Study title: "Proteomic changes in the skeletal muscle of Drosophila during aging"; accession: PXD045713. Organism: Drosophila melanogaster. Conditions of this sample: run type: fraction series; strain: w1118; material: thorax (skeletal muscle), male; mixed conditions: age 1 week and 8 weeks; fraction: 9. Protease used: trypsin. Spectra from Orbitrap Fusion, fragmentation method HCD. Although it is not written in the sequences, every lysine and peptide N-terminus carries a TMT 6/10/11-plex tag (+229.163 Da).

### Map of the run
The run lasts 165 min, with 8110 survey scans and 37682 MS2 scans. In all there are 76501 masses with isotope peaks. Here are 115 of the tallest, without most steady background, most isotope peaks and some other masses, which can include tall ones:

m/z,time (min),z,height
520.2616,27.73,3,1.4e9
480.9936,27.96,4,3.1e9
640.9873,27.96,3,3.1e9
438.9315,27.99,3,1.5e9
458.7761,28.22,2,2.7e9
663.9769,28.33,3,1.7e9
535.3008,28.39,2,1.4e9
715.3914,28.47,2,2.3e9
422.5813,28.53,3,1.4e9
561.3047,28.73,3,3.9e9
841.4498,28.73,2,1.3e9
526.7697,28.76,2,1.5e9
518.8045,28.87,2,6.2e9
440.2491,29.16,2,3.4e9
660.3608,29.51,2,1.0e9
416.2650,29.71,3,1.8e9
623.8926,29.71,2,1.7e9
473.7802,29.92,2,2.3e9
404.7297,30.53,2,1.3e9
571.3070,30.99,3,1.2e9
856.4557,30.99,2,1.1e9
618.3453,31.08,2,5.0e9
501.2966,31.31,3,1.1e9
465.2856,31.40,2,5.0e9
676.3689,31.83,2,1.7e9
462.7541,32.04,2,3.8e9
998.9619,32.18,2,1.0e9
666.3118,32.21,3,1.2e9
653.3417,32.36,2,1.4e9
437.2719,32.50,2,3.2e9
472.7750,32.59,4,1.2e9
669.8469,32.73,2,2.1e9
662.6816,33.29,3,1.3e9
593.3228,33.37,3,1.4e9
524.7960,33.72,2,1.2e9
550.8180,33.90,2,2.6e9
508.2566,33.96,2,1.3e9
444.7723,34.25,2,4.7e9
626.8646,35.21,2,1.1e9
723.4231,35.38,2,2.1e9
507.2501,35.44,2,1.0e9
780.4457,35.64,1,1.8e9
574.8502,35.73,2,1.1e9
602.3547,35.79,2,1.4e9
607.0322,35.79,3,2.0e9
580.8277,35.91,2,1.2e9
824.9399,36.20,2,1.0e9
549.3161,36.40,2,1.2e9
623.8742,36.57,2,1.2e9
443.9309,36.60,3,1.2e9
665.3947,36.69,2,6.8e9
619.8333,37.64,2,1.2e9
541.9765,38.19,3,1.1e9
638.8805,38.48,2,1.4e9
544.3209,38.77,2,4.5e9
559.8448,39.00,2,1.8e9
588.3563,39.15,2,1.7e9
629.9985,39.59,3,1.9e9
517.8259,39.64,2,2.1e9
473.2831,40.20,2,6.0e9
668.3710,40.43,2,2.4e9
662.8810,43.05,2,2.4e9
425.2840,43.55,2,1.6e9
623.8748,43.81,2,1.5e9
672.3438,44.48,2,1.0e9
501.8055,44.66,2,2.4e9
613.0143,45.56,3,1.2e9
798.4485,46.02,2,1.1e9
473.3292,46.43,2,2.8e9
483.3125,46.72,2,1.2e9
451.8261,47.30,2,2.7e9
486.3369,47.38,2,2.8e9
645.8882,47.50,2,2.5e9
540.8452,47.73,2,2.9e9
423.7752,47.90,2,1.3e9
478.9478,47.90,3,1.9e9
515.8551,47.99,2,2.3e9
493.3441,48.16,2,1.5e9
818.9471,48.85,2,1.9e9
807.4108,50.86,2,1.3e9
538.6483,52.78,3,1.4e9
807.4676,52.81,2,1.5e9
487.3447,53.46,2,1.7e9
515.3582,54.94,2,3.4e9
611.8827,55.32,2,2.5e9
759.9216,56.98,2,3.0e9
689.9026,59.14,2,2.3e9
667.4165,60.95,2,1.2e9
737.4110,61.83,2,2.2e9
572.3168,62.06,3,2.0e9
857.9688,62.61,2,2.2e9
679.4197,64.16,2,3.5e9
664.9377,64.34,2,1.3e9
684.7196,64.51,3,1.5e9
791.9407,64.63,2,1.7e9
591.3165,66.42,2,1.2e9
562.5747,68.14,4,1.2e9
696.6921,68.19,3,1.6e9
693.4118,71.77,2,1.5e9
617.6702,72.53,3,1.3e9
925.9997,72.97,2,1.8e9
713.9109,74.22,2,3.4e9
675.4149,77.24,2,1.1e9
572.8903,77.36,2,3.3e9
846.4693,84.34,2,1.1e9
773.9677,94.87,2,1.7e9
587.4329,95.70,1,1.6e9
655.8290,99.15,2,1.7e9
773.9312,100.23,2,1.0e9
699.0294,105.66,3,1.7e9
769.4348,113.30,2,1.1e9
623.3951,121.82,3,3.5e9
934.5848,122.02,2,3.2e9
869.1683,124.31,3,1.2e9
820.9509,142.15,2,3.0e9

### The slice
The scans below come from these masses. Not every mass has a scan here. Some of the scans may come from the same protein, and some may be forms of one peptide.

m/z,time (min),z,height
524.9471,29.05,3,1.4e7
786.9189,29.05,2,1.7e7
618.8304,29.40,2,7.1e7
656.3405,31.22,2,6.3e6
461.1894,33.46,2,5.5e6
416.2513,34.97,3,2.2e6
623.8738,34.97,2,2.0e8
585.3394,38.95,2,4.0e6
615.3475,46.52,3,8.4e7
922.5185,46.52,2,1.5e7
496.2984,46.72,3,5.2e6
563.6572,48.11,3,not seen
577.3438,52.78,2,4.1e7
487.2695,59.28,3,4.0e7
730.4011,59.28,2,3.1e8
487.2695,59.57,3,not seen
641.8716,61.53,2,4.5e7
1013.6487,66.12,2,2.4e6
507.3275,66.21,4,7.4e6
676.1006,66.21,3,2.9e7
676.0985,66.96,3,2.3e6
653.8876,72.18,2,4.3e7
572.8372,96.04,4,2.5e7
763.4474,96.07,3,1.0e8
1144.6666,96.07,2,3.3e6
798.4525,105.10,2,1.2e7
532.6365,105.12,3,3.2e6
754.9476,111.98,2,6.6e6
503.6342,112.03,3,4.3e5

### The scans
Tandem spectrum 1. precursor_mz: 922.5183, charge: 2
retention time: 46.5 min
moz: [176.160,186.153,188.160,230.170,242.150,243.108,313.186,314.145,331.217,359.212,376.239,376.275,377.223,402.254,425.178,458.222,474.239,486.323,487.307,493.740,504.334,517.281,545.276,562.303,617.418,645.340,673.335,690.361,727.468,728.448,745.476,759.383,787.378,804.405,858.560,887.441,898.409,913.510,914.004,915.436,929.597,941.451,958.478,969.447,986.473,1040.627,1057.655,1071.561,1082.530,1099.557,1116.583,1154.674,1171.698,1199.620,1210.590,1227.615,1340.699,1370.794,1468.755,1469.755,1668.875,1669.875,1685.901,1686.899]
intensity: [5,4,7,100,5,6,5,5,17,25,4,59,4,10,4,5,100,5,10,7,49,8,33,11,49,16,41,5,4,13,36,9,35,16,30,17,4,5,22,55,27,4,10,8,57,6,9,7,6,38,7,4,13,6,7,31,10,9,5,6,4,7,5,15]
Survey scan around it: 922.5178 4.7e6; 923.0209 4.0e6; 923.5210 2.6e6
Peak annotations: y1+ +K at 376.275; y2+ +Q at 504.334; y3+ +L at 617.418; y4+ +Q at 745.476; y5+ +L at 858.560; y6+ +A at 929.597; y7+ +Q at 1057.655; y8+ +N at 1171.698; y10+ +AQ at 1370.794; b1+ +E at 359.212; b2+ +D at 474.239; b3+ +A at 545.276; b4+ +Q at 673.335; b5+ +N at 787.378; b6+ +Q at 915.436; b7+ +A at 986.473; b8+ +L at 1099.557; b9+ +Q at 1227.615; b10+ +L at 1340.699; b11+ +Q at 1468.755; y2-H2O+ at 486.323; y2-NH3+ at 487.307; y4-H2O+ at 727.468; y4-NH3+ at 728.448; y7-NH3+ at 1040.627; y8-NH3+ at 1154.674; b6-NH3+ at 898.409; b7-NH3+ at 969.447; b8-NH3+ at 1082.530; b9-NH3+ at 1210.590; a1+ at 331.217; a3+ at 517.281; a4+ at 645.340; a5+ at 759.383; a6+ at 887.441; a7+ at 958.478; a8+ at 1071.561; a9+ at 1199.620; prec-H2O++ at 913.510; prec-NH3++ at 914.004; int LQ at 242.150; int QN at 243.108; int QAL at 313.186; int AQN at 314.145; intact tag at 230.170; b11+ iso1 at 1469.755
Peptide call: EDAQNQALQLQK (0.99)
From: Restin homolog (CLIP-190, Q9VJE5)

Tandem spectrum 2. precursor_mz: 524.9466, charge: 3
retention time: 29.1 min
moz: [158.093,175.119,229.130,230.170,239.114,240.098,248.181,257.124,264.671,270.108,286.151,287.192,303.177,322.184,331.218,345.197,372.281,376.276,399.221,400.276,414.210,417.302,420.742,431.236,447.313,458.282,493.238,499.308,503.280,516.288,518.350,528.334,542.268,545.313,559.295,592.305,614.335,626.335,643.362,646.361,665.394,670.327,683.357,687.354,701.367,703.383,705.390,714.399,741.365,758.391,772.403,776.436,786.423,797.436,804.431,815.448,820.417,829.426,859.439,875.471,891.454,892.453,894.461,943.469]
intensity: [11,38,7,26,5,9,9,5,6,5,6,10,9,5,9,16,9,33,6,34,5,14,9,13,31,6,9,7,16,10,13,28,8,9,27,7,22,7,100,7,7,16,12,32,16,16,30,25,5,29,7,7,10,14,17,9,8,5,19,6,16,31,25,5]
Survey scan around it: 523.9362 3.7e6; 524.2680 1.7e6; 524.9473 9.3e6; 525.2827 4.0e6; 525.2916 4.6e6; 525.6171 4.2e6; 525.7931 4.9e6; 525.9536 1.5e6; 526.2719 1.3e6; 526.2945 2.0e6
Peak annotations: y1+ +R at 175.119; y2+ +Q at 303.177; y3+ +Q at 431.236; y4+ +Q at 559.295; y5+ +Q at 687.354; y6+ +A at 758.391; y7+ +T at 859.439; b1+ +G at 287.192; b2+ +L at 400.276; b3+ +Q at 528.334; b4+ +D at 643.362; b5+ +A at 714.399; b6+ +T at 815.448; y1-NH3+ at 158.093; y2-NH3+ at 286.151; y3-NH3+ at 414.210; y4-NH3+ at 542.268; y5-NH3+ at 670.327; y6-NH3+ at 741.365; b4-NH3+ at 626.335; b6-H2O+ at 797.436; a2+ at 372.281; int QQ-CO at 229.130; int QQ at 257.124; intact tag at 230.170
Peptide call: GLQDATAQQQQR (0.99)
From: Protein spinster (spin, Q9GQQ0)

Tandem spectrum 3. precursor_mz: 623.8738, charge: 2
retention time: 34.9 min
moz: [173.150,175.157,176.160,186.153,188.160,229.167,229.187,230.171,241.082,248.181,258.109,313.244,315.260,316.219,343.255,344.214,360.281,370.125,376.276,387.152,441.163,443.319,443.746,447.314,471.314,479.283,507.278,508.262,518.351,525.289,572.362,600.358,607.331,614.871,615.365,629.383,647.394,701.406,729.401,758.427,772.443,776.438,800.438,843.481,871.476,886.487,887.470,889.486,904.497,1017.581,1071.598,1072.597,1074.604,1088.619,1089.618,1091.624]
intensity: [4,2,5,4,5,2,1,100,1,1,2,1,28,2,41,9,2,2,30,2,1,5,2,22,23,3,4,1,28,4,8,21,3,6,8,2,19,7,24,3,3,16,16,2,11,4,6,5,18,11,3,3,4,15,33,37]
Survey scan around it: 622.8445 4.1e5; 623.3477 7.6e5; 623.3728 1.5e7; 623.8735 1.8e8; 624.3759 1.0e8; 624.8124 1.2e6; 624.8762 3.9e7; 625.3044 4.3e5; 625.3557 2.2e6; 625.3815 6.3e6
Peak annotations: y1+ +K at 376.276; y2+ +A at 447.314; y3+ +A at 518.351; y4+ +E at 647.394; y5+ +E at 776.438; y6+ +Q at 904.497; b1+ +L at 343.255; b2+ +Q at 471.314; b3+ +E at 600.358; b4+ +E at 729.401; b5+ +A at 800.438; b6+ +A at 871.476; y4-H2O+ at 629.383; y5-H2O+ at 758.427; y6-H2O+ at 886.487; y6-NH3+ at 887.470; y6-H2O++ at 443.746; a1+ at 315.260; a2+ at 443.319; a3+ at 572.362; a4+ at 701.406; a5+ at 772.443; a6+ at 843.481; prec-H2O++ at 614.871; prec-NH3++ at 615.365; int QE at 258.109; int QEE at 387.152; intact tag at 230.171
Peptide call: LQEEAAK (0.99)
From: Restin homolog (CLIP-190, Q9VJE5)

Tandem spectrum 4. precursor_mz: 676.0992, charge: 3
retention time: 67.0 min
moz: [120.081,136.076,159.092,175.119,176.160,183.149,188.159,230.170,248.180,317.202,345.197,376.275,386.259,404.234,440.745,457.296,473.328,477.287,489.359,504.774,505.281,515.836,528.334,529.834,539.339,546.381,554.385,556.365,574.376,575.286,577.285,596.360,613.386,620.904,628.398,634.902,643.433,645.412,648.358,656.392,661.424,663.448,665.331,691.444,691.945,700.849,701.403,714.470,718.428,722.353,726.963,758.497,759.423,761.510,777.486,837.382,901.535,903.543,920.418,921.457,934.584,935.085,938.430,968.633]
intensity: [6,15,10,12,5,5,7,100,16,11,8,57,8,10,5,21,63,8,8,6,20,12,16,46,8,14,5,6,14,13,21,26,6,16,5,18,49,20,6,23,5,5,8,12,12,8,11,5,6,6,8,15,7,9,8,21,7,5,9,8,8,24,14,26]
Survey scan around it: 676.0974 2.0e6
Peak annotations: y1+ +K at 376.275; y2+ +P at 473.328; y3+ +T at 574.376; y4+ +A at 645.412; y5+ +L at 758.497; y7+ +PI at 968.633; y8++ +K at 663.448; y10++ +PV at 761.510; b1+ +S at 317.202; b2+ +S at 404.234; b3+ +T at 505.281; b5+ +PV at 701.403; b6++ +K at 529.834; b8++ +PI at 634.902; b9++ +L at 691.444; b10++ +A at 726.963; b11++ +T at 777.486; y3-H2O+ at 556.365; a3+ at 477.287; int PVK at 554.385; intact tag at 230.170; b9++ iso1 at 691.945
Peptide call: SSTPVKPILATPK (0.99)
From: Restin homolog (CLIP-190, Q9VJE5)

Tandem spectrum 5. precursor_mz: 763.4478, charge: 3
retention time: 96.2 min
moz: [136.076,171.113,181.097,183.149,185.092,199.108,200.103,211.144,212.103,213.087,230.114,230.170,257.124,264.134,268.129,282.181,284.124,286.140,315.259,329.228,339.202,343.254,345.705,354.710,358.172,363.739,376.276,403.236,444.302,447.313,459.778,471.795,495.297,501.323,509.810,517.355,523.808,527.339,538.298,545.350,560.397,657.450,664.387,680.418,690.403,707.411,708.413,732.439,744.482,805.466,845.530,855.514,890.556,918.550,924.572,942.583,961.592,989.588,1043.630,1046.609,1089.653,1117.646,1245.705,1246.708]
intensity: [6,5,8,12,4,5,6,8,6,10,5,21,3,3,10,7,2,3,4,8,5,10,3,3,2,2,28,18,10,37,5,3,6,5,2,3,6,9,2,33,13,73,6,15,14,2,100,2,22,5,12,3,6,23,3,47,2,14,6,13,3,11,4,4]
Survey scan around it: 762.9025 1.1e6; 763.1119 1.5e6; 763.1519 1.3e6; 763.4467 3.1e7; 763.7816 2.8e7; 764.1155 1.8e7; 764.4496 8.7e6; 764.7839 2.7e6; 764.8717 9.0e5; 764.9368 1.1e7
Peak annotations: y1+ +K at 376.276; y2+ +A at 447.313; y3+ +L at 560.397; y4+ +P at 657.450; y4++ at 329.228; y5+ +S at 744.482; y6+ +T at 845.530; y7+ +P at 942.583; y7++ at 471.795; y8+ +T at 1043.630; b1+ +L at 343.254; b2+ +T at 444.302; b3+ +T at 545.350; b4+ +Y at 708.413; b5+ +P at 805.466; b6+ +L at 918.550; b7+ +A at 989.588; b8+ +G at 1046.609; b9+ +A at 1117.646; b10+ +Q at 1245.705; y5-H2O++ at 363.739; y7-H2O+ at 924.572; b3-H2O+ at 527.339; b4-H2O+ at 690.403; a1+ at 315.259; a3+ at 517.355; a4+ at 680.418; a6+ at 890.556; a7+ at 961.592; a9+ at 1089.653; int TP-CO at 171.113; int TP-H2O at 181.097; int PL-CO at 183.149; int SP at 185.092; int TP at 199.108; int AQ at 200.103; int PL at 211.144; int QT-H2O at 212.103; int QT at 230.114; int GAQ at 257.124; int PTS-H2O at 268.129; int PLA at 282.181; int PTS at 286.140; int PLAG at 339.202; int GAQT at 358.172; int PLAGAQ at 538.298; Y immonium at 136.076; intact tag at 230.170; b10+ iso1 at 1246.708
Peptide call: LTTYPLAGAQTPTSPLAK (0.99)
From: Restin homolog (CLIP-190, Q9VJE5)

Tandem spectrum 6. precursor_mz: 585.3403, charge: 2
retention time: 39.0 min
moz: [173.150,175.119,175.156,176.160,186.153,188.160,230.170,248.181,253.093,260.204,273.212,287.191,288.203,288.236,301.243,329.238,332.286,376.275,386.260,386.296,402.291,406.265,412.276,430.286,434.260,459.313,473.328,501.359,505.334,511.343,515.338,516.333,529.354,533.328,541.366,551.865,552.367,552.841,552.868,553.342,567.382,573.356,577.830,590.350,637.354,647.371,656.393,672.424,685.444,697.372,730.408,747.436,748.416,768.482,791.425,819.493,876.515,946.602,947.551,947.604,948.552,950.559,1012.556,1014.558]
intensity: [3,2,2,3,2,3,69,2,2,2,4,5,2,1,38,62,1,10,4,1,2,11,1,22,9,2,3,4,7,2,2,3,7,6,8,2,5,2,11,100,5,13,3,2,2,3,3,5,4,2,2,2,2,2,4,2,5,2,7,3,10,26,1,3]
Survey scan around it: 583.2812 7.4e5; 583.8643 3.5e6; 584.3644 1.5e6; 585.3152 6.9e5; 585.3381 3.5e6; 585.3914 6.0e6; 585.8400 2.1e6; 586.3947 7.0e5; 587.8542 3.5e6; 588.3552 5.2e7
Peak annotations: y1+ +K at 376.275; y4+ +GGM[+15.9949] at 637.354; b1+ +G at 287.191; b2+ +F at 434.260; b3+ +V at 533.328; b4+ +G at 590.350; b5+ +G at 647.371; y2-CH4SO+ at 459.313; y3-CH4SO+ at 516.333; y4-CH4SO+ at 573.356; y5-CH4SO+ at 672.424; y6-CH4SO+ at 819.493; b6-CH4SO+ at 730.408; a2+ at 406.265; a3+ at 505.334; prec-CH4SO++ at 553.342; intact tag at 230.170
Peptide call: GFVGGM[+15.9949]K (0.90)
From: BcDNA.GH02220 (OXA1L, Q9Y171)

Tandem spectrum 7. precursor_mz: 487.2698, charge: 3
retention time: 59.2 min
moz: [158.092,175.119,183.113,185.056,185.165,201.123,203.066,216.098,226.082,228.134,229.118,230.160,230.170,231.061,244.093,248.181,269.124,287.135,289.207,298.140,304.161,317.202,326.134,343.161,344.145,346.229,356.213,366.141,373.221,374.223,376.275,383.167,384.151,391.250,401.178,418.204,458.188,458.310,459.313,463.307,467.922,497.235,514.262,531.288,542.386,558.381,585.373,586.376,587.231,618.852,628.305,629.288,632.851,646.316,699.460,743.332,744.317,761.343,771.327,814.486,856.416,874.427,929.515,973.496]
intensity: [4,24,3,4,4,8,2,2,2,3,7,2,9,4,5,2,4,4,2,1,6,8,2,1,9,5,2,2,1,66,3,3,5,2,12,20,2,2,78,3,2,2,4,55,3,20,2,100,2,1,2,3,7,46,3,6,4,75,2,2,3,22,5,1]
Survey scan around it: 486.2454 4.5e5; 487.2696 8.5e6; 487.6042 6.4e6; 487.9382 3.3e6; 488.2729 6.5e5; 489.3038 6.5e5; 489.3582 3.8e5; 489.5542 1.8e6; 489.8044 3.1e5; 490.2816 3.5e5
Peak annotations: y1+ +R at 175.119; y2+ +E at 304.161; y3+ +N at 418.204; y4+ +L at 531.288; y5+ +D at 646.316; y6+ +D at 761.343; y7+ +I at 874.427; y8+ +V at 973.496; b1+ +S at 317.202; b2+ +G at 374.223; b4+ +IV at 586.376; b5+ +I at 699.460; b6+ +D at 814.486; b7+ +D at 929.515; y1-NH3+ at 158.092; y2-NH3+ at 287.135; y3-NH3+ at 401.178; y4-NH3+ at 514.262; y5-H2O+ at 628.305; y5-NH3+ at 629.288; y6-H2O+ at 743.332; y6-NH3+ at 744.317; y7-H2O+ at 856.416; b2-H2O+ at 356.213; a1+ at 289.207; a2+ at 346.229; a3+ at 459.313; a4+ at 558.381; int ID-CO at 201.123; int DD-CO at 203.066; int NE-CO at 216.098; int NE-H2O at 226.082; int LN at 228.134; int ID at 229.118; int DD at 231.061; int NE at 244.093; int DLN at 343.161; int IDD at 344.145; int DDLN at 458.188; intact tag at 230.170
Peptide call: SGIVIDDLNER (0.99)
From: Esterase-6 (Est-6, P08171)

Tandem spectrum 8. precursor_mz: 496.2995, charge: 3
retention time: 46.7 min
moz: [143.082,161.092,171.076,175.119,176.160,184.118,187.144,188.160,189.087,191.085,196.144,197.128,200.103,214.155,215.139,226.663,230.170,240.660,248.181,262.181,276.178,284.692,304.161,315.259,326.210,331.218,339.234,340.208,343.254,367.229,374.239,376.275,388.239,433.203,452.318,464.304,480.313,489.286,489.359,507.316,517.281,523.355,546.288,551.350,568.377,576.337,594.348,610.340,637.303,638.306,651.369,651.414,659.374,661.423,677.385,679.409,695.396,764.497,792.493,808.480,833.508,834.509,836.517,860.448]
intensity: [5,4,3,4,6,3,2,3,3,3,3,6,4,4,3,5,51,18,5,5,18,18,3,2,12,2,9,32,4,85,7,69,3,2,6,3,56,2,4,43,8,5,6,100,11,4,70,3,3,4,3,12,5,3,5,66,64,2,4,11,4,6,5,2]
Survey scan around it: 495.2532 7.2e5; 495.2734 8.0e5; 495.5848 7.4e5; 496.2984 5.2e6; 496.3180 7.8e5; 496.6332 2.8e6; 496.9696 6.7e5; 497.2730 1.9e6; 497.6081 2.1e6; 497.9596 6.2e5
Peak annotations: y1+ +K at 376.275; y2+ +M at 507.316; y3+ +S at 594.348; y4+ +T at 695.396; y5+ +I at 808.480; b1+ +H at 367.229; b1++ at 184.118; b2+ +L at 480.313; b2++ at 240.660; b3+ +A at 551.350; b3++ at 276.178; b4+ +Q at 679.409; b4++ at 340.208; b5+ +I at 792.493; y3-H2O+ at 576.337; y4-H2O+ at 677.385; b5-NH3++ at 388.239; a1+ at 339.234; a2+ at 452.318; a3+ at 523.355; a4+ at 651.414; a5+ at 764.497; int TS-CO at 161.092; int TS-H2O at 171.076; int IT-CO at 187.144; int TS at 189.087; int IT-H2O at 197.128; int AQ at 200.103; int IT at 215.139; intact tag at 230.170
Peptide call: HLAQITSMK (0.99)
From: Chitinase-like protein Idgf3 (Idgf3, Q8MLZ7)

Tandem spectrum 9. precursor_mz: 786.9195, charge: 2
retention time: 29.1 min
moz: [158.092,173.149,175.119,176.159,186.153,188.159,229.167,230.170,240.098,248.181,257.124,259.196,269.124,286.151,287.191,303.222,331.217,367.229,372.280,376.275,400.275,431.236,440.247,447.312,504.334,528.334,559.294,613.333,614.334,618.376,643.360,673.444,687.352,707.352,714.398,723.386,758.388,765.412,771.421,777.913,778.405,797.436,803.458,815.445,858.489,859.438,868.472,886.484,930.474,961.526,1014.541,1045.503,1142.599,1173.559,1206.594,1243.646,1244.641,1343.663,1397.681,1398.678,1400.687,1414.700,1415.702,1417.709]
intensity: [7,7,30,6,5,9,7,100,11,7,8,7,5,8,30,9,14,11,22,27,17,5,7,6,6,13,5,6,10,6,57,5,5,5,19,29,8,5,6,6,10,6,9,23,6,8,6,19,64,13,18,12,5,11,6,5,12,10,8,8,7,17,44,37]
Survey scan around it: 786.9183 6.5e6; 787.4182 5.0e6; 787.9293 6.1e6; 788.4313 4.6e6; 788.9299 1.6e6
Same neutral mass as scan 2, in a different charge state and at about the same time. Shared peaks include that scan's b5+, b6+, y1+, y3+, y4+, y5+, y6+ and y7+.
Peak annotations: y1+ +R at 175.119; y3+ +QQ at 431.236; y4+ +Q at 559.294; y5+ +Q at 687.352; y6+ +A at 758.388; y7+ +T at 859.438; y8+ +A at 930.474; y9+ +D at 1045.503; y10+ +Q at 1173.559; b1+ +G at 287.191; b2+ +L at 400.275; b3+ +Q at 528.334; b4+ +D at 643.360; b5+ +A at 714.398; b6+ +T at 815.445; b7+ +A at 886.484; b8+ +Q at 1014.541; b9+ +Q at 1142.599; y1-NH3+ at 158.092; y2-NH3+ at 286.151; b6-H2O+ at 797.436; b7-H2O+ at 868.472; a1+ at 259.196; a2+ at 372.280; a7+ at 858.489; prec-H2O++ at 777.913; prec-NH3++ at 778.405; int QQ at 257.124; intact tag at 230.170
Peptide call: GLQDATAQQQQR (0.99)
From: Protein spinster (spin, Q9GQQ0)

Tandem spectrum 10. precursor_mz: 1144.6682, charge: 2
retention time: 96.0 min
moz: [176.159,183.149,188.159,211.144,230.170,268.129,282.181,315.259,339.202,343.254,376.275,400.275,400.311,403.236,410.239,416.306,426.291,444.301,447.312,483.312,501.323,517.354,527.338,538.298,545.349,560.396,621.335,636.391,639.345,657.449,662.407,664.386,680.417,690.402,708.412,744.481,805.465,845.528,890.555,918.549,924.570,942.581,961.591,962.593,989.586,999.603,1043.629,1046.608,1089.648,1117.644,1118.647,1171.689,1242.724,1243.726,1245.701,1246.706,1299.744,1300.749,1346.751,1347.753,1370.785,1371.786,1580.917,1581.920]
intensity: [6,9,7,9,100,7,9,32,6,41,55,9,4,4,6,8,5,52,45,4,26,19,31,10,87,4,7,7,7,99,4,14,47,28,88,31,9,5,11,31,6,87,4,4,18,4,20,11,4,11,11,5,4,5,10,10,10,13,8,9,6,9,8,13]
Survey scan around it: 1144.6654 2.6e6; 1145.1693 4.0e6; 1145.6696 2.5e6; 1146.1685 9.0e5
The same neutral mass as scan 5, in a different charge state and at about the same time. Recurring here: that scan's y1+, y2+, y3+, y4+, y5+, y6+, y7+ and y8+.
Peak annotations: y1+ +K at 376.275; y2+ +A at 447.312; y3+ +L at 560.396; y4+ +P at 657.449; y5+ +S at 744.481; y6+ +T at 845.528; y7+ +P at 942.581; y8+ +T at 1043.629; y9+ +Q at 1171.689; y10+ +A at 1242.724; y11+ +G at 1299.744; y12+ +A at 1370.785; y14+ +PL at 1580.917; b1+ +L at 343.254; b2+ +T at 444.301; b3+ +T at 545.349; b4+ +Y at 708.412; b5+ +P at 805.465; b6+ +L at 918.549; b7+ +A at 989.586; b8+ +G at 1046.608; b9+ +A at 1117.644; b10+ +Q at 1245.701; b11+ +T at 1346.751; y7-H2O+ at 924.570; b2-H2O+ at 426.291; b3-H2O+ at 527.338; b4-H2O+ at 690.402; a1+ at 315.259; a2+ at 416.306; a3+ at 517.354; a4+ at 680.417; a6+ at 890.555; a7+ at 961.591; a9+ at 1089.648; int PL-CO at 183.149; int PL at 211.144; int PLA at 282.181; int PLAG at 339.202; int PLAGA at 410.239; int PLAGAQ at 538.298; intact tag at 230.170; a7+ iso1 at 962.593; b9+ iso1 at 1118.647; y10+ iso1 at 1243.726; b10+ iso1 at 1246.706; y11+ iso1 at 1300.749; b11+ iso1 at 1347.753; y12+ iso1 at 1371.786; y14+ iso1 at 1581.920
Peptide call: LTTYPLAGAQTPTSPLAK (0.99)
From: Restin homolog (CLIP-190, Q9VJE5)

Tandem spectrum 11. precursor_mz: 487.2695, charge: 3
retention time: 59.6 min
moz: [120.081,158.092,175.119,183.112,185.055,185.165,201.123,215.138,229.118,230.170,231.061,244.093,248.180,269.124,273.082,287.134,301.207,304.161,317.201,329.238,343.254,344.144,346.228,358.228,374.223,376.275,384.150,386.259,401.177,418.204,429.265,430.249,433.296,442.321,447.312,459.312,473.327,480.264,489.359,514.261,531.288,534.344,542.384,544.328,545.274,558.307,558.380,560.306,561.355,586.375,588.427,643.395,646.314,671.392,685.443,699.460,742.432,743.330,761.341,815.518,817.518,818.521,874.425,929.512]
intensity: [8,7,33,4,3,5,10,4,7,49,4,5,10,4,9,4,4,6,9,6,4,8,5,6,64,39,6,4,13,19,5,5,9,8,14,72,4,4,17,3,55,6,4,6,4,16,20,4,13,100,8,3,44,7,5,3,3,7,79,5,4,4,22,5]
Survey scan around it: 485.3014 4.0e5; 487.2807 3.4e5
Same precursor as scan 7 and at about the same time. Recurring here: that scan's b7+, y1+, y2+, y3+, y4+, y5+, y6+ and y7+.
Peak annotations: y1+ +R at 175.119; y2+ +E at 304.161; y3+ +N at 418.204; y4+ +L at 531.288; y5+ +D at 646.314; y6+ +D at 761.341; y7+ +I at 874.425; b1+ +S at 317.201; b2+ +G at 374.223; b4+ +IV at 586.375; b5+ +I at 699.460; b7+ +DD at 929.512; y1-NH3+ at 158.092; y2-NH3+ at 287.134; y3-NH3+ at 401.177; y4-NH3+ at 514.261; y6-H2O+ at 743.330; a2+ at 346.228; a3+ at 459.312; a4+ at 558.380; int ID-CO at 201.123; int ID at 229.118; int DD at 231.061; int NE at 244.093; int IDD at 344.144; intact tag at 230.170
Peptide call: SGIVIDDLNER (0.99)
From: Esterase-6 (Est-6, P08171)

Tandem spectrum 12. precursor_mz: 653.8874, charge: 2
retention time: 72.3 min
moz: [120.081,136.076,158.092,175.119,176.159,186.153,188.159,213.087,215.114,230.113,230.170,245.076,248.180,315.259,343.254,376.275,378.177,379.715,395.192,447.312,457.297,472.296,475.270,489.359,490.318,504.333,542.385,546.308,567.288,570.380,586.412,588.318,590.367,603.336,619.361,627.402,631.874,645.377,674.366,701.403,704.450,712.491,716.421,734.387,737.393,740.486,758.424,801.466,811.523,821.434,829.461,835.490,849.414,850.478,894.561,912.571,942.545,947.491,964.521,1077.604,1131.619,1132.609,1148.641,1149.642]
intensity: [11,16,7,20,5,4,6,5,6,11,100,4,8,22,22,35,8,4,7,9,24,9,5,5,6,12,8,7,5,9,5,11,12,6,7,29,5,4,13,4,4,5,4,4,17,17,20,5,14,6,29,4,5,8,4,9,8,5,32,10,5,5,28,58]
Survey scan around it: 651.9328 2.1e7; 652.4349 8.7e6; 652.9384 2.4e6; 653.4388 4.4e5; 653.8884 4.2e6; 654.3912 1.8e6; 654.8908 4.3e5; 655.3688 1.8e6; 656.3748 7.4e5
Peak annotations: y1+ +R at 175.119; y5+ at 567.288; y7+ +GI at 737.393; y8+ +I at 850.478; y9+ +N at 964.521; b1+ +I at 343.254; b2+ +N at 457.297; b3+ +I at 570.380; b4+ +G at 627.402; b5+ +I at 740.486; b6+ +A at 811.523; b7+ +T at 912.571; y1-NH3+ at 158.092; y2-NH3+ at 215.114; y3-NH3+ at 378.177; y9-NH3+ at 947.491; b7-H2O+ at 894.561; a1+ at 315.259; a3+ at 542.385; a5+ at 712.491; prec-NH3++ at 645.377; Y immonium at 136.076; intact tag at 230.170
Peptide call: INIGIATYGR (0.99)
From: Chitinase-like protein Idgf3 (Idgf3, Q8MLZ7)

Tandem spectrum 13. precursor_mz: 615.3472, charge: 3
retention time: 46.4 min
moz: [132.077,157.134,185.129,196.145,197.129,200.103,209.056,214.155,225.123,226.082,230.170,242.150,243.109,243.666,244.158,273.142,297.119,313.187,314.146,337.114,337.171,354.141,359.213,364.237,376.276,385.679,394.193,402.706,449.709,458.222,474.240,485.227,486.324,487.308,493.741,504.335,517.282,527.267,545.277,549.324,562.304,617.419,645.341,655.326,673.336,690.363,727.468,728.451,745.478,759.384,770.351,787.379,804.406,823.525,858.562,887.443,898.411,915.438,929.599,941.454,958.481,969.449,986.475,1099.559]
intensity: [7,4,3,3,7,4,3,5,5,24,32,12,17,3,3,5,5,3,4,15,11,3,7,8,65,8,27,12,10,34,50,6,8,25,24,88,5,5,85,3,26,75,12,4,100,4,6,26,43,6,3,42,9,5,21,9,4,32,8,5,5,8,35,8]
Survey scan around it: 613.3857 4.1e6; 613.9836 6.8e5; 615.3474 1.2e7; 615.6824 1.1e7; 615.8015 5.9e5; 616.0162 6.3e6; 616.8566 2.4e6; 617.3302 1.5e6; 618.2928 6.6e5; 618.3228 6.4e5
Same neutral mass as scan 1, at another charge and at about the same time. The peaks in common include scan 1's b7+, b8+, y1+, y2+, y3+, y4+, y5+ and y6+.
Peak annotations: y1+ +K at 376.276; y2+ +Q at 504.335; y3+ +L at 617.419; y4+ +Q at 745.478; y5+ +L at 858.562; y6+ +A at 929.599; b1+ +E at 359.213; b2+ +D at 474.240; b3+ +A at 545.277; b4+ +Q at 673.336; b5+ +N at 787.379; b6+ +Q at 915.438; b7+ +A at 986.475; b8+ +L at 1099.559; y2-H2O+ at 486.324; y2-NH3+ at 487.308; y2-NH3++ at 244.158; y4-H2O+ at 727.468; y4-NH3+ at 728.451; b3-H2O+ at 527.267; b4-H2O+ at 655.326; b5-NH3+ at 770.351; b6-NH3+ at 898.411; b7-NH3+ at 969.449; a3+ at 517.282; a4+ at 645.341; a5+ at 759.384; a6+ at 887.443; a7+ at 958.481; int AL-CO at 157.134; int AL at 185.129; int AQ at 200.103; int LQ-CO at 214.155; int LQ at 242.150; int QN at 243.109; int QAL at 313.187; int AQN at 314.146; intact tag at 230.170
Peptide call: EDAQNQALQLQK (0.99)
From: Restin homolog (CLIP-190, Q9VJE5)

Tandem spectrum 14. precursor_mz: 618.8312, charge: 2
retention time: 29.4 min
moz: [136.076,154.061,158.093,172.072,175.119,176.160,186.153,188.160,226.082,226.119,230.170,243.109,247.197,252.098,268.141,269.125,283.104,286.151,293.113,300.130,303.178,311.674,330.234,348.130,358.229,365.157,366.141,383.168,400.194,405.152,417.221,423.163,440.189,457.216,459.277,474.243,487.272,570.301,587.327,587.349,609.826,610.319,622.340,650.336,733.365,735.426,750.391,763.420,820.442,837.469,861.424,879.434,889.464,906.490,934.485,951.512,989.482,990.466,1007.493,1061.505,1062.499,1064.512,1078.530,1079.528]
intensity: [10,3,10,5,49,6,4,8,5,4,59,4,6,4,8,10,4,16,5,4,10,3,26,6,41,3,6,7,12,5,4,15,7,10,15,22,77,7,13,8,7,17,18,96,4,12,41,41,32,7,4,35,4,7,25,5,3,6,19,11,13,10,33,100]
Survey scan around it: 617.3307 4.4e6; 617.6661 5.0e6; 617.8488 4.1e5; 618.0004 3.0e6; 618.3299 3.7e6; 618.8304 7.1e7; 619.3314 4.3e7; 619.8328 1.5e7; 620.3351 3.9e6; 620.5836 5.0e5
Peak annotations: y1+ +R at 175.119; y2+ +Q at 303.178; y3+ +N at 417.221; y4+ +G at 474.243; y5+ +I at 587.327; y6+ +Y at 750.391; y7+ +E at 879.434; b1+ +Q at 358.229; b2+ +E at 487.272; b3+ +Y at 650.336; b4+ +I at 763.420; b5+ +G at 820.442; b6+ +N at 934.485; y1-NH3+ at 158.093; y2-NH3+ at 286.151; y3-NH3+ at 400.194; y4-NH3+ at 457.216; y5-NH3+ at 570.301; y6-NH3+ at 733.365; y7-H2O+ at 861.424; a1+ at 330.234; a2+ at 459.277; a3+ at 622.340; a4+ at 735.426; a6+ at 906.490; prec-H2O++ at 609.826; prec-NH3++ at 610.319; int GN at 172.072; int NQ at 243.109; int EY at 293.113; int GNQ at 300.130; Y immonium at 136.076; intact tag at 230.170
Peptide call: QEYIGNQR (0.99)
From: Esterase-6 (Est-6, P08171)

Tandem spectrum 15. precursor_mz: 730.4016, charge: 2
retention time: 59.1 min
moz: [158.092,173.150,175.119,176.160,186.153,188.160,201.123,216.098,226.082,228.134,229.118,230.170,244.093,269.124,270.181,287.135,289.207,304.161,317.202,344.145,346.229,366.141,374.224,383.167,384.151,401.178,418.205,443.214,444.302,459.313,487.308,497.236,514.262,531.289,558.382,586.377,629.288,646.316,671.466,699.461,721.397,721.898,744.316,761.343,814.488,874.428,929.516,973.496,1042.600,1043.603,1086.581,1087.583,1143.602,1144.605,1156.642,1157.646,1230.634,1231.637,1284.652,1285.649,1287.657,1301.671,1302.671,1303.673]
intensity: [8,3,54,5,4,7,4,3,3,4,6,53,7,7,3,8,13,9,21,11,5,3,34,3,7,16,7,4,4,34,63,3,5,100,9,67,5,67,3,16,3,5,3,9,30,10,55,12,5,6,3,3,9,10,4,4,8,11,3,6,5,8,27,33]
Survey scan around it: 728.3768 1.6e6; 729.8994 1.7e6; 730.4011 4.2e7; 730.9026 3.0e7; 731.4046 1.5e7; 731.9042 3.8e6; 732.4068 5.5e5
Same neutral mass as scan 7, in a different charge state and at about the same time. Shared peaks include that scan's y1+, y2+, y3+, y4+, y5+, y6+, y7+ and y8+.
Peak annotations: y1+ +R at 175.119; y2+ +E at 304.161; y3+ +N at 418.205; y4+ +L at 531.289; y5+ +D at 646.316; y6+ +D at 761.343; y7+ +I at 874.428; y8+ +V at 973.496; y9+ +I at 1086.581; y10+ +G at 1143.602; b1+ +S at 317.202; b2+ +G at 374.224; b3+ +I at 487.308; b4+ +V at 586.377; b5+ +I at 699.461; b6+ +D at 814.488; b7+ +D at 929.516; b8+ +L at 1042.600; b9+ +N at 1156.642; y1-NH3+ at 158.092; y2-NH3+ at 287.135; y3-NH3+ at 401.178; y4-NH3+ at 514.262; y5-NH3+ at 629.288; y6-NH3+ at 744.316; a1+ at 289.207; a2+ at 346.229; a3+ at 459.313; a4+ at 558.382; a5+ at 671.466; prec-H2O++ at 721.397; int ID-CO at 201.123; int NE-CO at 216.098; int NE-H2O at 226.082; int LN at 228.134; int ID at 229.118; int NE at 244.093; int GIV at 270.181; int IDD at 344.145; int VIDD at 443.214; intact tag at 230.170; prec-H2O++ iso1 at 721.898; b8+ iso1 at 1043.603; y9+ iso1 at 1087.583; y10+ iso1 at 1144.605; b9+ iso1 at 1157.646
Peptide call: SGIVIDDLNER (0.99)
From: Esterase-6 (Est-6, P08171)

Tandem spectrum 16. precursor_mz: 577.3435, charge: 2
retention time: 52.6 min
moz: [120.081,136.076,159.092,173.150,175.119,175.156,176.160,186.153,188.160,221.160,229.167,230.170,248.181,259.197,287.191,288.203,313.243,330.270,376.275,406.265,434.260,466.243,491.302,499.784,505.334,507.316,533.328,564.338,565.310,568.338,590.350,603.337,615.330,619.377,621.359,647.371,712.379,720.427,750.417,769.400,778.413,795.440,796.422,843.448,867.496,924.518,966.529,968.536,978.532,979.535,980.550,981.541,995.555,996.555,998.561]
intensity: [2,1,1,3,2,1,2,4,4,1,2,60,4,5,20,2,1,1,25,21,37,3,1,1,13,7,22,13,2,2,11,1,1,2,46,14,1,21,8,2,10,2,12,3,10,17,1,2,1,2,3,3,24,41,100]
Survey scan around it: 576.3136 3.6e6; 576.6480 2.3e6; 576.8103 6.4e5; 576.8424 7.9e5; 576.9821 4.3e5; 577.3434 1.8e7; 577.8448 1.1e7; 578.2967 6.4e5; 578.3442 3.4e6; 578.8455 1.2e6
Compared with scan 6, the neutral mass is about 15.99 Da lighter. Shared peaks include that scan's b1+, b2+, b3+, b4+, b5+ and y1+. Moved by the same mass: that scan's y4+ to 621.359.
Peak annotations: y1+ +K at 376.275; y2+ +M at 507.316; y3+ +G at 564.338; y4+ +G at 621.359; y5+ +V at 720.427; y6+ +F at 867.496; b1+ +G at 287.191; b2+ +F at 434.260; b3+ +V at 533.328; b4+ +G at 590.350; b5+ +G at 647.371; b6+ +M at 778.413; a1+ at 259.197; a2+ at 406.265; a3+ at 505.334; a5+ at 619.377; a6+ at 750.417; prec-H2O++ at 568.338; F immonium at 120.081; intact tag at 230.170
Peptide call: GFVGGMK (0.99)
From: BcDNA.GH02220 (OXA1L, Q9Y171)

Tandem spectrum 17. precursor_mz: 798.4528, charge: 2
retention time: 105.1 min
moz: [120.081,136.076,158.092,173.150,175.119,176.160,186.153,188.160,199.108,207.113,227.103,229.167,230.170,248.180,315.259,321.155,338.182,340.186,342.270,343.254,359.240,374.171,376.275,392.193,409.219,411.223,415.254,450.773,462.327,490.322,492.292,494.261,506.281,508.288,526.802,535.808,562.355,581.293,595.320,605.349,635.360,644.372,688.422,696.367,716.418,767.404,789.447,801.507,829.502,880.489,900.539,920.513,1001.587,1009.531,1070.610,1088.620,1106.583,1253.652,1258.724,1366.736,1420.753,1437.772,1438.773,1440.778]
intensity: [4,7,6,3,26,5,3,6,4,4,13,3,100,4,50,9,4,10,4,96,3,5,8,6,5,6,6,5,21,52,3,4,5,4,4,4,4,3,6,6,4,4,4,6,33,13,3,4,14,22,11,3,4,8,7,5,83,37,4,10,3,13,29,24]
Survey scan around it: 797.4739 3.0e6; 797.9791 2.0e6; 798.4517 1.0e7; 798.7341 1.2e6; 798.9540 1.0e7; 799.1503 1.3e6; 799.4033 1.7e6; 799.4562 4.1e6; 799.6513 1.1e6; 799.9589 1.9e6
Peak annotations: y1+ +R at 175.119; y2+ +Y at 338.182; y3+ +A at 409.219; y4+ +V at 508.288; y5+ +S at 595.320; y6+ +T at 696.367; y7+ +A at 767.404; y8+ +I at 880.489; y9+ +E at 1009.531; y10+ +P at 1106.583; y11+ +F at 1253.652; b1+ +L at 343.254; b2+ +F at 490.322; b4+ +PE at 716.418; b5+ +I at 829.502; b6+ +A at 900.539; b7+ +T at 1001.587; b8+ +S at 1088.620; b10+ +VA at 1258.724; y1-NH3+ at 158.092; y2-NH3+ at 321.155; y3-NH3+ at 392.193; b8-H2O+ at 1070.610; a1+ at 315.259; a2+ at 462.327; a4+ at 688.422; a5+ at 801.507; prec-H2O++ at 789.447; int PE-CO at 199.108; int PE at 227.103; int PEI at 340.186; int FPE at 374.171; int PEIA at 411.223; F immonium at 120.081; Y immonium at 136.076; intact tag at 230.170
Peptide call: LFPEIATSVAYR (0.99)
From: Acyl-coenzyme A oxidase (Acox57D-p, Q7K0I0)

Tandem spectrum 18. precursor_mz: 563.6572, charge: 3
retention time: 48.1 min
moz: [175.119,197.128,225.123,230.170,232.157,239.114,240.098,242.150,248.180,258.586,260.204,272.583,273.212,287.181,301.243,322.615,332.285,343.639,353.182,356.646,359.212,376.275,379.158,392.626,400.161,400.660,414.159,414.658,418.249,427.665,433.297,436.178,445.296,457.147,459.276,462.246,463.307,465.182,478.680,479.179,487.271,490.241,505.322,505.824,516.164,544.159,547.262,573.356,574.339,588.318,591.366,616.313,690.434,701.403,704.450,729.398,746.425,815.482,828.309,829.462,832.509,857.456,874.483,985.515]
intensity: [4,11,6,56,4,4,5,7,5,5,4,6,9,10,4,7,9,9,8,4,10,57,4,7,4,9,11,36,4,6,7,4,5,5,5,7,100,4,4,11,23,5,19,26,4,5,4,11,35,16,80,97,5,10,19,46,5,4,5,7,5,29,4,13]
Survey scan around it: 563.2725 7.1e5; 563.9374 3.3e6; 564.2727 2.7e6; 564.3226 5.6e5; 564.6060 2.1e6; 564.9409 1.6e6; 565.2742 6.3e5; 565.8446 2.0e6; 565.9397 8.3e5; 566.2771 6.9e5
Peak annotations: y1+ +K at 376.275; y2+ +S at 463.307; y2++ at 232.157; y3+ +Q at 591.366; y4+ +L at 704.450; y5+ +Q at 832.509; b1+ +E at 359.212; b2+ +Q at 487.271; b3+ +E at 616.313; b4+ +L at 729.398; b5+ +Q at 857.456; b6+ +Q at 985.515; y2-H2O+ at 445.296; y3-H2O+ at 573.356; y3-NH3+ at 574.339; y3-H2O++ at 287.181; y5-NH3+ at 815.482; a2+ at 459.276; a3+ at 588.318; a4+ at 701.403; a5+ at 829.462; int LQ at 242.150; intact tag at 230.170
Peptide call: EQELQQLQSK (0.99)
From: Restin homolog (CLIP-190, Q9VJE5)

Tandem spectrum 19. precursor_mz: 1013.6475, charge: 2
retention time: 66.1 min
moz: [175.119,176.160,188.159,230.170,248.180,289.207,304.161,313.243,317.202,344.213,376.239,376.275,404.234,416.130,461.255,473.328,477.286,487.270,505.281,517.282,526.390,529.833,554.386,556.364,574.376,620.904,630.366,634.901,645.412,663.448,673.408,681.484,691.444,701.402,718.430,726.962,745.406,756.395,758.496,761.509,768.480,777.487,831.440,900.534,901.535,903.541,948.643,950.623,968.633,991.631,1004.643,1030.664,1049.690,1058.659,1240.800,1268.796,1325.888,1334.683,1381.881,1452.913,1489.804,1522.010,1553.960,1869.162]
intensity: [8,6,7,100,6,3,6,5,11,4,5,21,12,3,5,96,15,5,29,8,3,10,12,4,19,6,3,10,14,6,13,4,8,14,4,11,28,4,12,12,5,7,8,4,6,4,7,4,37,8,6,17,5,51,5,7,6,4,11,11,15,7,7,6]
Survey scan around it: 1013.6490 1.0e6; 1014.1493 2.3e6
The same neutral mass as scan 4, in a different charge state. The peaks in common include scan 4's y1+, y2+, y3+, y4+, y5+, y7+, y8++ and y10++.
Peak annotations: y1+ +K at 376.275; y2+ +P at 473.328; y3+ +T at 574.376; y4+ +A at 645.412; y5+ +L at 758.496; y7+ +PI at 968.633; y8+ +K at 1325.888; y8++ at 663.448; y10+ +PV at 1522.010; y10++ at 761.509; b1+ +S at 317.202; b2+ +S at 404.234; b3+ +T at 505.281; b5+ +PV at 701.402; b6+ +K at 1058.659; b6++ at 529.833; b8+ +PI at 1268.796; b8++ at 634.901; b9+ +L at 1381.881; b9++ at 691.444; b10+ +A at 1452.913; b10++ at 726.962; b11+ +T at 1553.960; b11++ at 777.487; y3-H2O+ at 556.364; y7-H2O+ at 950.623; b3-H2O+ at 487.270; b11-H2O++ at 768.480; a1+ at 289.207; a2+ at 376.239; a3+ at 477.286; a5+ at 673.408; a6+ at 1030.664; a8+ at 1240.800; prec-H2O++ at 1004.643; int PVK at 554.386; int KPIL at 681.484; intact tag at 230.170
Peptide call: SSTPVKPILATPK (0.99)
From: Restin homolog (CLIP-190, Q9VJE5)

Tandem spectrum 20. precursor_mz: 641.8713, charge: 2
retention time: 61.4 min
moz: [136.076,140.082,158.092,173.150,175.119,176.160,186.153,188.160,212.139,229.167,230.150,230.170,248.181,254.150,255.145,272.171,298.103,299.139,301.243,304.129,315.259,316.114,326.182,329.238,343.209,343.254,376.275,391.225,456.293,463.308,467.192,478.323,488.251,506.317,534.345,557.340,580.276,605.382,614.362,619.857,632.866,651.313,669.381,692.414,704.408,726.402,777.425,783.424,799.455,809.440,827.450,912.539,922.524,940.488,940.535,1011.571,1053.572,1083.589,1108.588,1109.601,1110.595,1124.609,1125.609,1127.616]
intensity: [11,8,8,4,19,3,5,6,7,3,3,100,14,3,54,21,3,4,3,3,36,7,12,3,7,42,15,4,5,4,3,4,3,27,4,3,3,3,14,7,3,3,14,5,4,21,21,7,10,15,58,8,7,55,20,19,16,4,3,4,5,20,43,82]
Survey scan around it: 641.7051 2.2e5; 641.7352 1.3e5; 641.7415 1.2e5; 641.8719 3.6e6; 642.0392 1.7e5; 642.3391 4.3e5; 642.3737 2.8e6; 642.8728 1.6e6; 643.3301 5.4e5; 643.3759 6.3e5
Peak annotations: y1+ +R at 175.119; y2+ +P at 272.171; y3+ +A at 343.209; y4+ +L at 456.293; y5+ +T at 557.340; y6+ +G at 614.362; y7+ +Y at 777.425; y8+ +Y at 940.488; b1+ +I at 343.254; b2+ +Y at 506.317; b3+ +Y at 669.381; b4+ +G at 726.402; b5+ +T at 827.450; b6+ +L at 940.535; b7+ +A at 1011.571; y1-NH3+ at 158.092; y2-NH3+ at 255.145; y3-NH3+ at 326.182; b5-H2O+ at 809.440; b6-H2O+ at 922.524; a1+ at 315.259; a2+ at 478.323; a5+ at 799.455; a6+ at 912.539; prec-H2O++ at 632.866; Y immonium at 136.076; intact tag at 230.170
Peptide call: IYYGTLAPR (0.99)
From: Transmembrane protein 70 homolog, mitochondrial (Tmem70, Q95SS8)

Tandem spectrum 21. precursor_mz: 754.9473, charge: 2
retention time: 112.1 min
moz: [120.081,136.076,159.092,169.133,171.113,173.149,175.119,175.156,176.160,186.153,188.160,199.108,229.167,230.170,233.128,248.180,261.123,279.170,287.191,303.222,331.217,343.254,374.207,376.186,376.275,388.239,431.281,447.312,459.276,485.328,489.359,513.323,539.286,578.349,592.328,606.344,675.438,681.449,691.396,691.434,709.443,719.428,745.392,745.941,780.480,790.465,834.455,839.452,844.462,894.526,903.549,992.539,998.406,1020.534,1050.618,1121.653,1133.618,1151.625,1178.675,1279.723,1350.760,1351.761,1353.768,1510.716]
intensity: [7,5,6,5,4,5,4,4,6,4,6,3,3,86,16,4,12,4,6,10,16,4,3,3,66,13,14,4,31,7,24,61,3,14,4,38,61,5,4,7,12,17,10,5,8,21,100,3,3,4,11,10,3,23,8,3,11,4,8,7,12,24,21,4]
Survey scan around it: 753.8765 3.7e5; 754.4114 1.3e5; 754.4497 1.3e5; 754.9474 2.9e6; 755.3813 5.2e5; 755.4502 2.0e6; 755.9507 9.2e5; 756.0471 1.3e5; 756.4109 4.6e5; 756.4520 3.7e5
Peak annotations: y1+ +K at 376.275; y2+ +I at 489.359; y3+ +W at 675.438; y4+ +D at 790.465; y5+ +I at 903.549; y6+ +F at 1050.618; y7+ +A at 1121.653; y8+ +G at 1178.675; b1+ +T at 331.217; b2+ +G at 388.239; b3+ +A at 459.276; b4+ +F at 606.344; b5+ +I at 719.428; b6+ +D at 834.455; b7+ +W at 1020.534; b8+ +I at 1133.618; a1+ at 303.222; a3+ at 431.281; a4+ at 578.349; a5+ at 691.434; a7+ at 992.539; prec-H2O++ at 745.941; int FID at 376.186; F immonium at 120.081; W immonium at 159.092; intact tag at 230.170
Peptide call: TGAFIDWIK (0.99)
From: Spaetzle-processing enzyme (SPE, Q9VCJ8)

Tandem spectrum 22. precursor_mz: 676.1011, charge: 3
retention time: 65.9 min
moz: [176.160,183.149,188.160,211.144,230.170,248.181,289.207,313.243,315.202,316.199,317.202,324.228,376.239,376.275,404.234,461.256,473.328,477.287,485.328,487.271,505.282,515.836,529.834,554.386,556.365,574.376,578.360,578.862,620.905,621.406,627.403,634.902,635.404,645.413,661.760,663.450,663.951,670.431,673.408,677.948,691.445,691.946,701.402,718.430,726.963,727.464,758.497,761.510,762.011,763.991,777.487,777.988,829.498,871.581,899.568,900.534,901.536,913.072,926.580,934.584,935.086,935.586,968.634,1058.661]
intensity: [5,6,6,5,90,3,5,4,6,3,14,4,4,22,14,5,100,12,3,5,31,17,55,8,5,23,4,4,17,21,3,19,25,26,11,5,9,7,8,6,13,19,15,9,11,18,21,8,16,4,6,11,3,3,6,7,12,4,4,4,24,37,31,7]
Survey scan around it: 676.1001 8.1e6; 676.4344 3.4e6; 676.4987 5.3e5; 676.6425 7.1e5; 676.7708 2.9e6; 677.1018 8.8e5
Same neutral mass as scan 19, in a different charge state and at about the same time. The peaks in common include that scan's y1+, y2+, y3+, y4+, y5+, y7+, y8++ and y10++.
Peak annotations: y1+ +K at 376.275; y2+ +P at 473.328; y3+ +T at 574.376; y4+ +A at 645.413; y5+ +L at 758.497; y6+ +I at 871.581; y7+ +P at 968.634; y8++ +K at 663.450; y10++ +PV at 761.510; b1+ +S at 317.202; b2+ +S at 404.234; b3+ +T at 505.282; b5+ +PV at 701.402; b6+ +K at 1058.661; b6++ at 529.834; b7++ +P at 578.360; b8++ +I at 634.902; b9++ +L at 691.445; b10++ +A at 726.963; b11++ +T at 777.487; y3-H2O+ at 556.365; y4-H2O+ at 627.403; b3-H2O+ at 487.271; a1+ at 289.207; a2+ at 376.239; a3+ at 477.287; a5+ at 673.408; prec-NH3+++ at 670.431; int PI-CO at 183.149; int PI at 211.144; int PIL at 324.228; int PVK at 554.386; intact tag at 230.170; b7++ iso1 at 578.862; b8++ iso1 at 635.404; b9++ iso1 at 691.946; b10++ iso1 at 727.464; b11++ iso1 at 777.988
Peptide call: SSTPVKPILATPK (0.99)
From: Restin homolog (CLIP-190, Q9VJE5)

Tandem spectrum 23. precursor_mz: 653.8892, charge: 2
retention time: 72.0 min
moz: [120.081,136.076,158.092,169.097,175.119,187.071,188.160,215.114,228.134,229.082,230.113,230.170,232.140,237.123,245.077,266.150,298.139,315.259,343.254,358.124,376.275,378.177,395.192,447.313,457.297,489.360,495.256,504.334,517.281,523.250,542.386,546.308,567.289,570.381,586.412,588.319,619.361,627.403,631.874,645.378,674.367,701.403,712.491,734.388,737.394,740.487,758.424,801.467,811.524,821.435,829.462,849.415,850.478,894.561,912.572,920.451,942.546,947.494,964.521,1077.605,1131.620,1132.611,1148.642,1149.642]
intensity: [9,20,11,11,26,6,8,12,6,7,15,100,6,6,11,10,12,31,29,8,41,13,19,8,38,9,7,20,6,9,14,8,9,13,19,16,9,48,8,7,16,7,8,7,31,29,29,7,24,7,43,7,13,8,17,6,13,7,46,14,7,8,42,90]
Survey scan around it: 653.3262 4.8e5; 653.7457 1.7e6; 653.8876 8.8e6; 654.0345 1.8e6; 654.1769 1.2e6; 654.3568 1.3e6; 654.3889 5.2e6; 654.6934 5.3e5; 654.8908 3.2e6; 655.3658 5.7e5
Same precursor as scan 12 and at about the same time. Shared peaks include that scan's b5+, b6+, b7+, y1+, y5+, y7+, y8+ and y9+.
Peak annotations: y1+ +R at 175.119; y2+ +G at 232.140; y5+ +ATY at 567.289; y7+ +GI at 737.394; y8+ +I at 850.478; y9+ +N at 964.521; b1+ +I at 343.254; b2+ +N at 457.297; b3+ +I at 570.381; b4+ +G at 627.403; b5+ +I at 740.487; b6+ +A at 811.524; b7+ +T at 912.572; y1-NH3+ at 158.092; y2-NH3+ at 215.114; y3-NH3+ at 378.177; y9-NH3+ at 947.494; b7-H2O+ at 894.561; a1+ at 315.259; a3+ at 542.386; a5+ at 712.491; prec-NH3++ at 645.378; Y immonium at 136.076; intact tag at 230.170
Peptide call: INIGIATYGR (0.99)
From: Chitinase-like protein Idgf3 (Idgf3, Q8MLZ7)

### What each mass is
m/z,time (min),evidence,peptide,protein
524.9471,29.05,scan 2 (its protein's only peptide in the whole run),GLQDATAQQQQR,spin (rests on one peptide)
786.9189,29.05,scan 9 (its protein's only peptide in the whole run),GLQDATAQQQQR,spin (rests on one peptide)
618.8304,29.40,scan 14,QEYIGNQR,Est-6
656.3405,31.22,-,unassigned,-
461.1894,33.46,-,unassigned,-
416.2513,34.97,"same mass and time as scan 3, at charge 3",LQEEAAK,CLIP-190
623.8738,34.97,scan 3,LQEEAAK,CLIP-190
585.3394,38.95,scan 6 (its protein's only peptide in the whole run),GFVGGM[+15.9949]K,OXA1L (rests on one peptide)
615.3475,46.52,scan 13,EDAQNQALQLQK,CLIP-190
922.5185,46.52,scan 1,EDAQNQALQLQK,CLIP-190
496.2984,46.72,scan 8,HLAQITSMK,Idgf3
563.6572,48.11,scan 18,EQELQQLQSK,CLIP-190
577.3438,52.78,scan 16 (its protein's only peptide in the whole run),GFVGGMK,OXA1L (rests on one peptide)
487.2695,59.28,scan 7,SGIVIDDLNER,Est-6
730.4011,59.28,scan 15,SGIVIDDLNER,Est-6
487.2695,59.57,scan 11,SGIVIDDLNER,Est-6
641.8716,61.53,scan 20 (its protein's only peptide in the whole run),IYYGTLAPR,Tmem70 (rests on one peptide)
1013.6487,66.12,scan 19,SSTPVKPILATPK,CLIP-190
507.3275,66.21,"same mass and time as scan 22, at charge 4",SSTPVKPILATPK,CLIP-190
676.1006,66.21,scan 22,SSTPVKPILATPK,CLIP-190
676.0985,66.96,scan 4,SSTPVKPILATPK,CLIP-190
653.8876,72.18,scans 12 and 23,INIGIATYGR,Idgf3
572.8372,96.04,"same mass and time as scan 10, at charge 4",LTTYPLAGAQTPTSPLAK,CLIP-190
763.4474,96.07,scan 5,LTTYPLAGAQTPTSPLAK,CLIP-190
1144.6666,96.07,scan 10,LTTYPLAGAQTPTSPLAK,CLIP-190
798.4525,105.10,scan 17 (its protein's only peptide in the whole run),LFPEIATSVAYR,Acox57D-p (rests on one peptide)
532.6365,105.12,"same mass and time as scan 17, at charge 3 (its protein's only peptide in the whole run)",LFPEIATSVAYR,Acox57D-p (rests on one peptide)
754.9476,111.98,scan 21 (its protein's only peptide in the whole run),TGAFIDWIK,SPE (rests on one peptide)
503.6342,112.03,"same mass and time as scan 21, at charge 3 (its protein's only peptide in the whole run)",TGAFIDWIK,SPE (rests on one peptide)

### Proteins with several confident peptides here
- Scans 1, 3, 4, 5, 10, 13, 18, 19 and 22: 5 peptides of Restin homolog (CLIP-190, Q9VJE5). These scans cover residues 189-206, 352-364, 392-403, 814-823 and 1292-1298 of its 1690 residues.
- Scans 7, 11, 14 and 15: 2 peptides of Esterase-6 (Est-6, P08171). These scans cover residues 354-364 and 393-400 of its 544 residues.
- Scans 8, 12 and 23: 2 peptides of Chitinase-like protein Idgf3 (Idgf3, Q8MLZ7). These scans cover residues 86-94 and 292-301 of its 441 residues.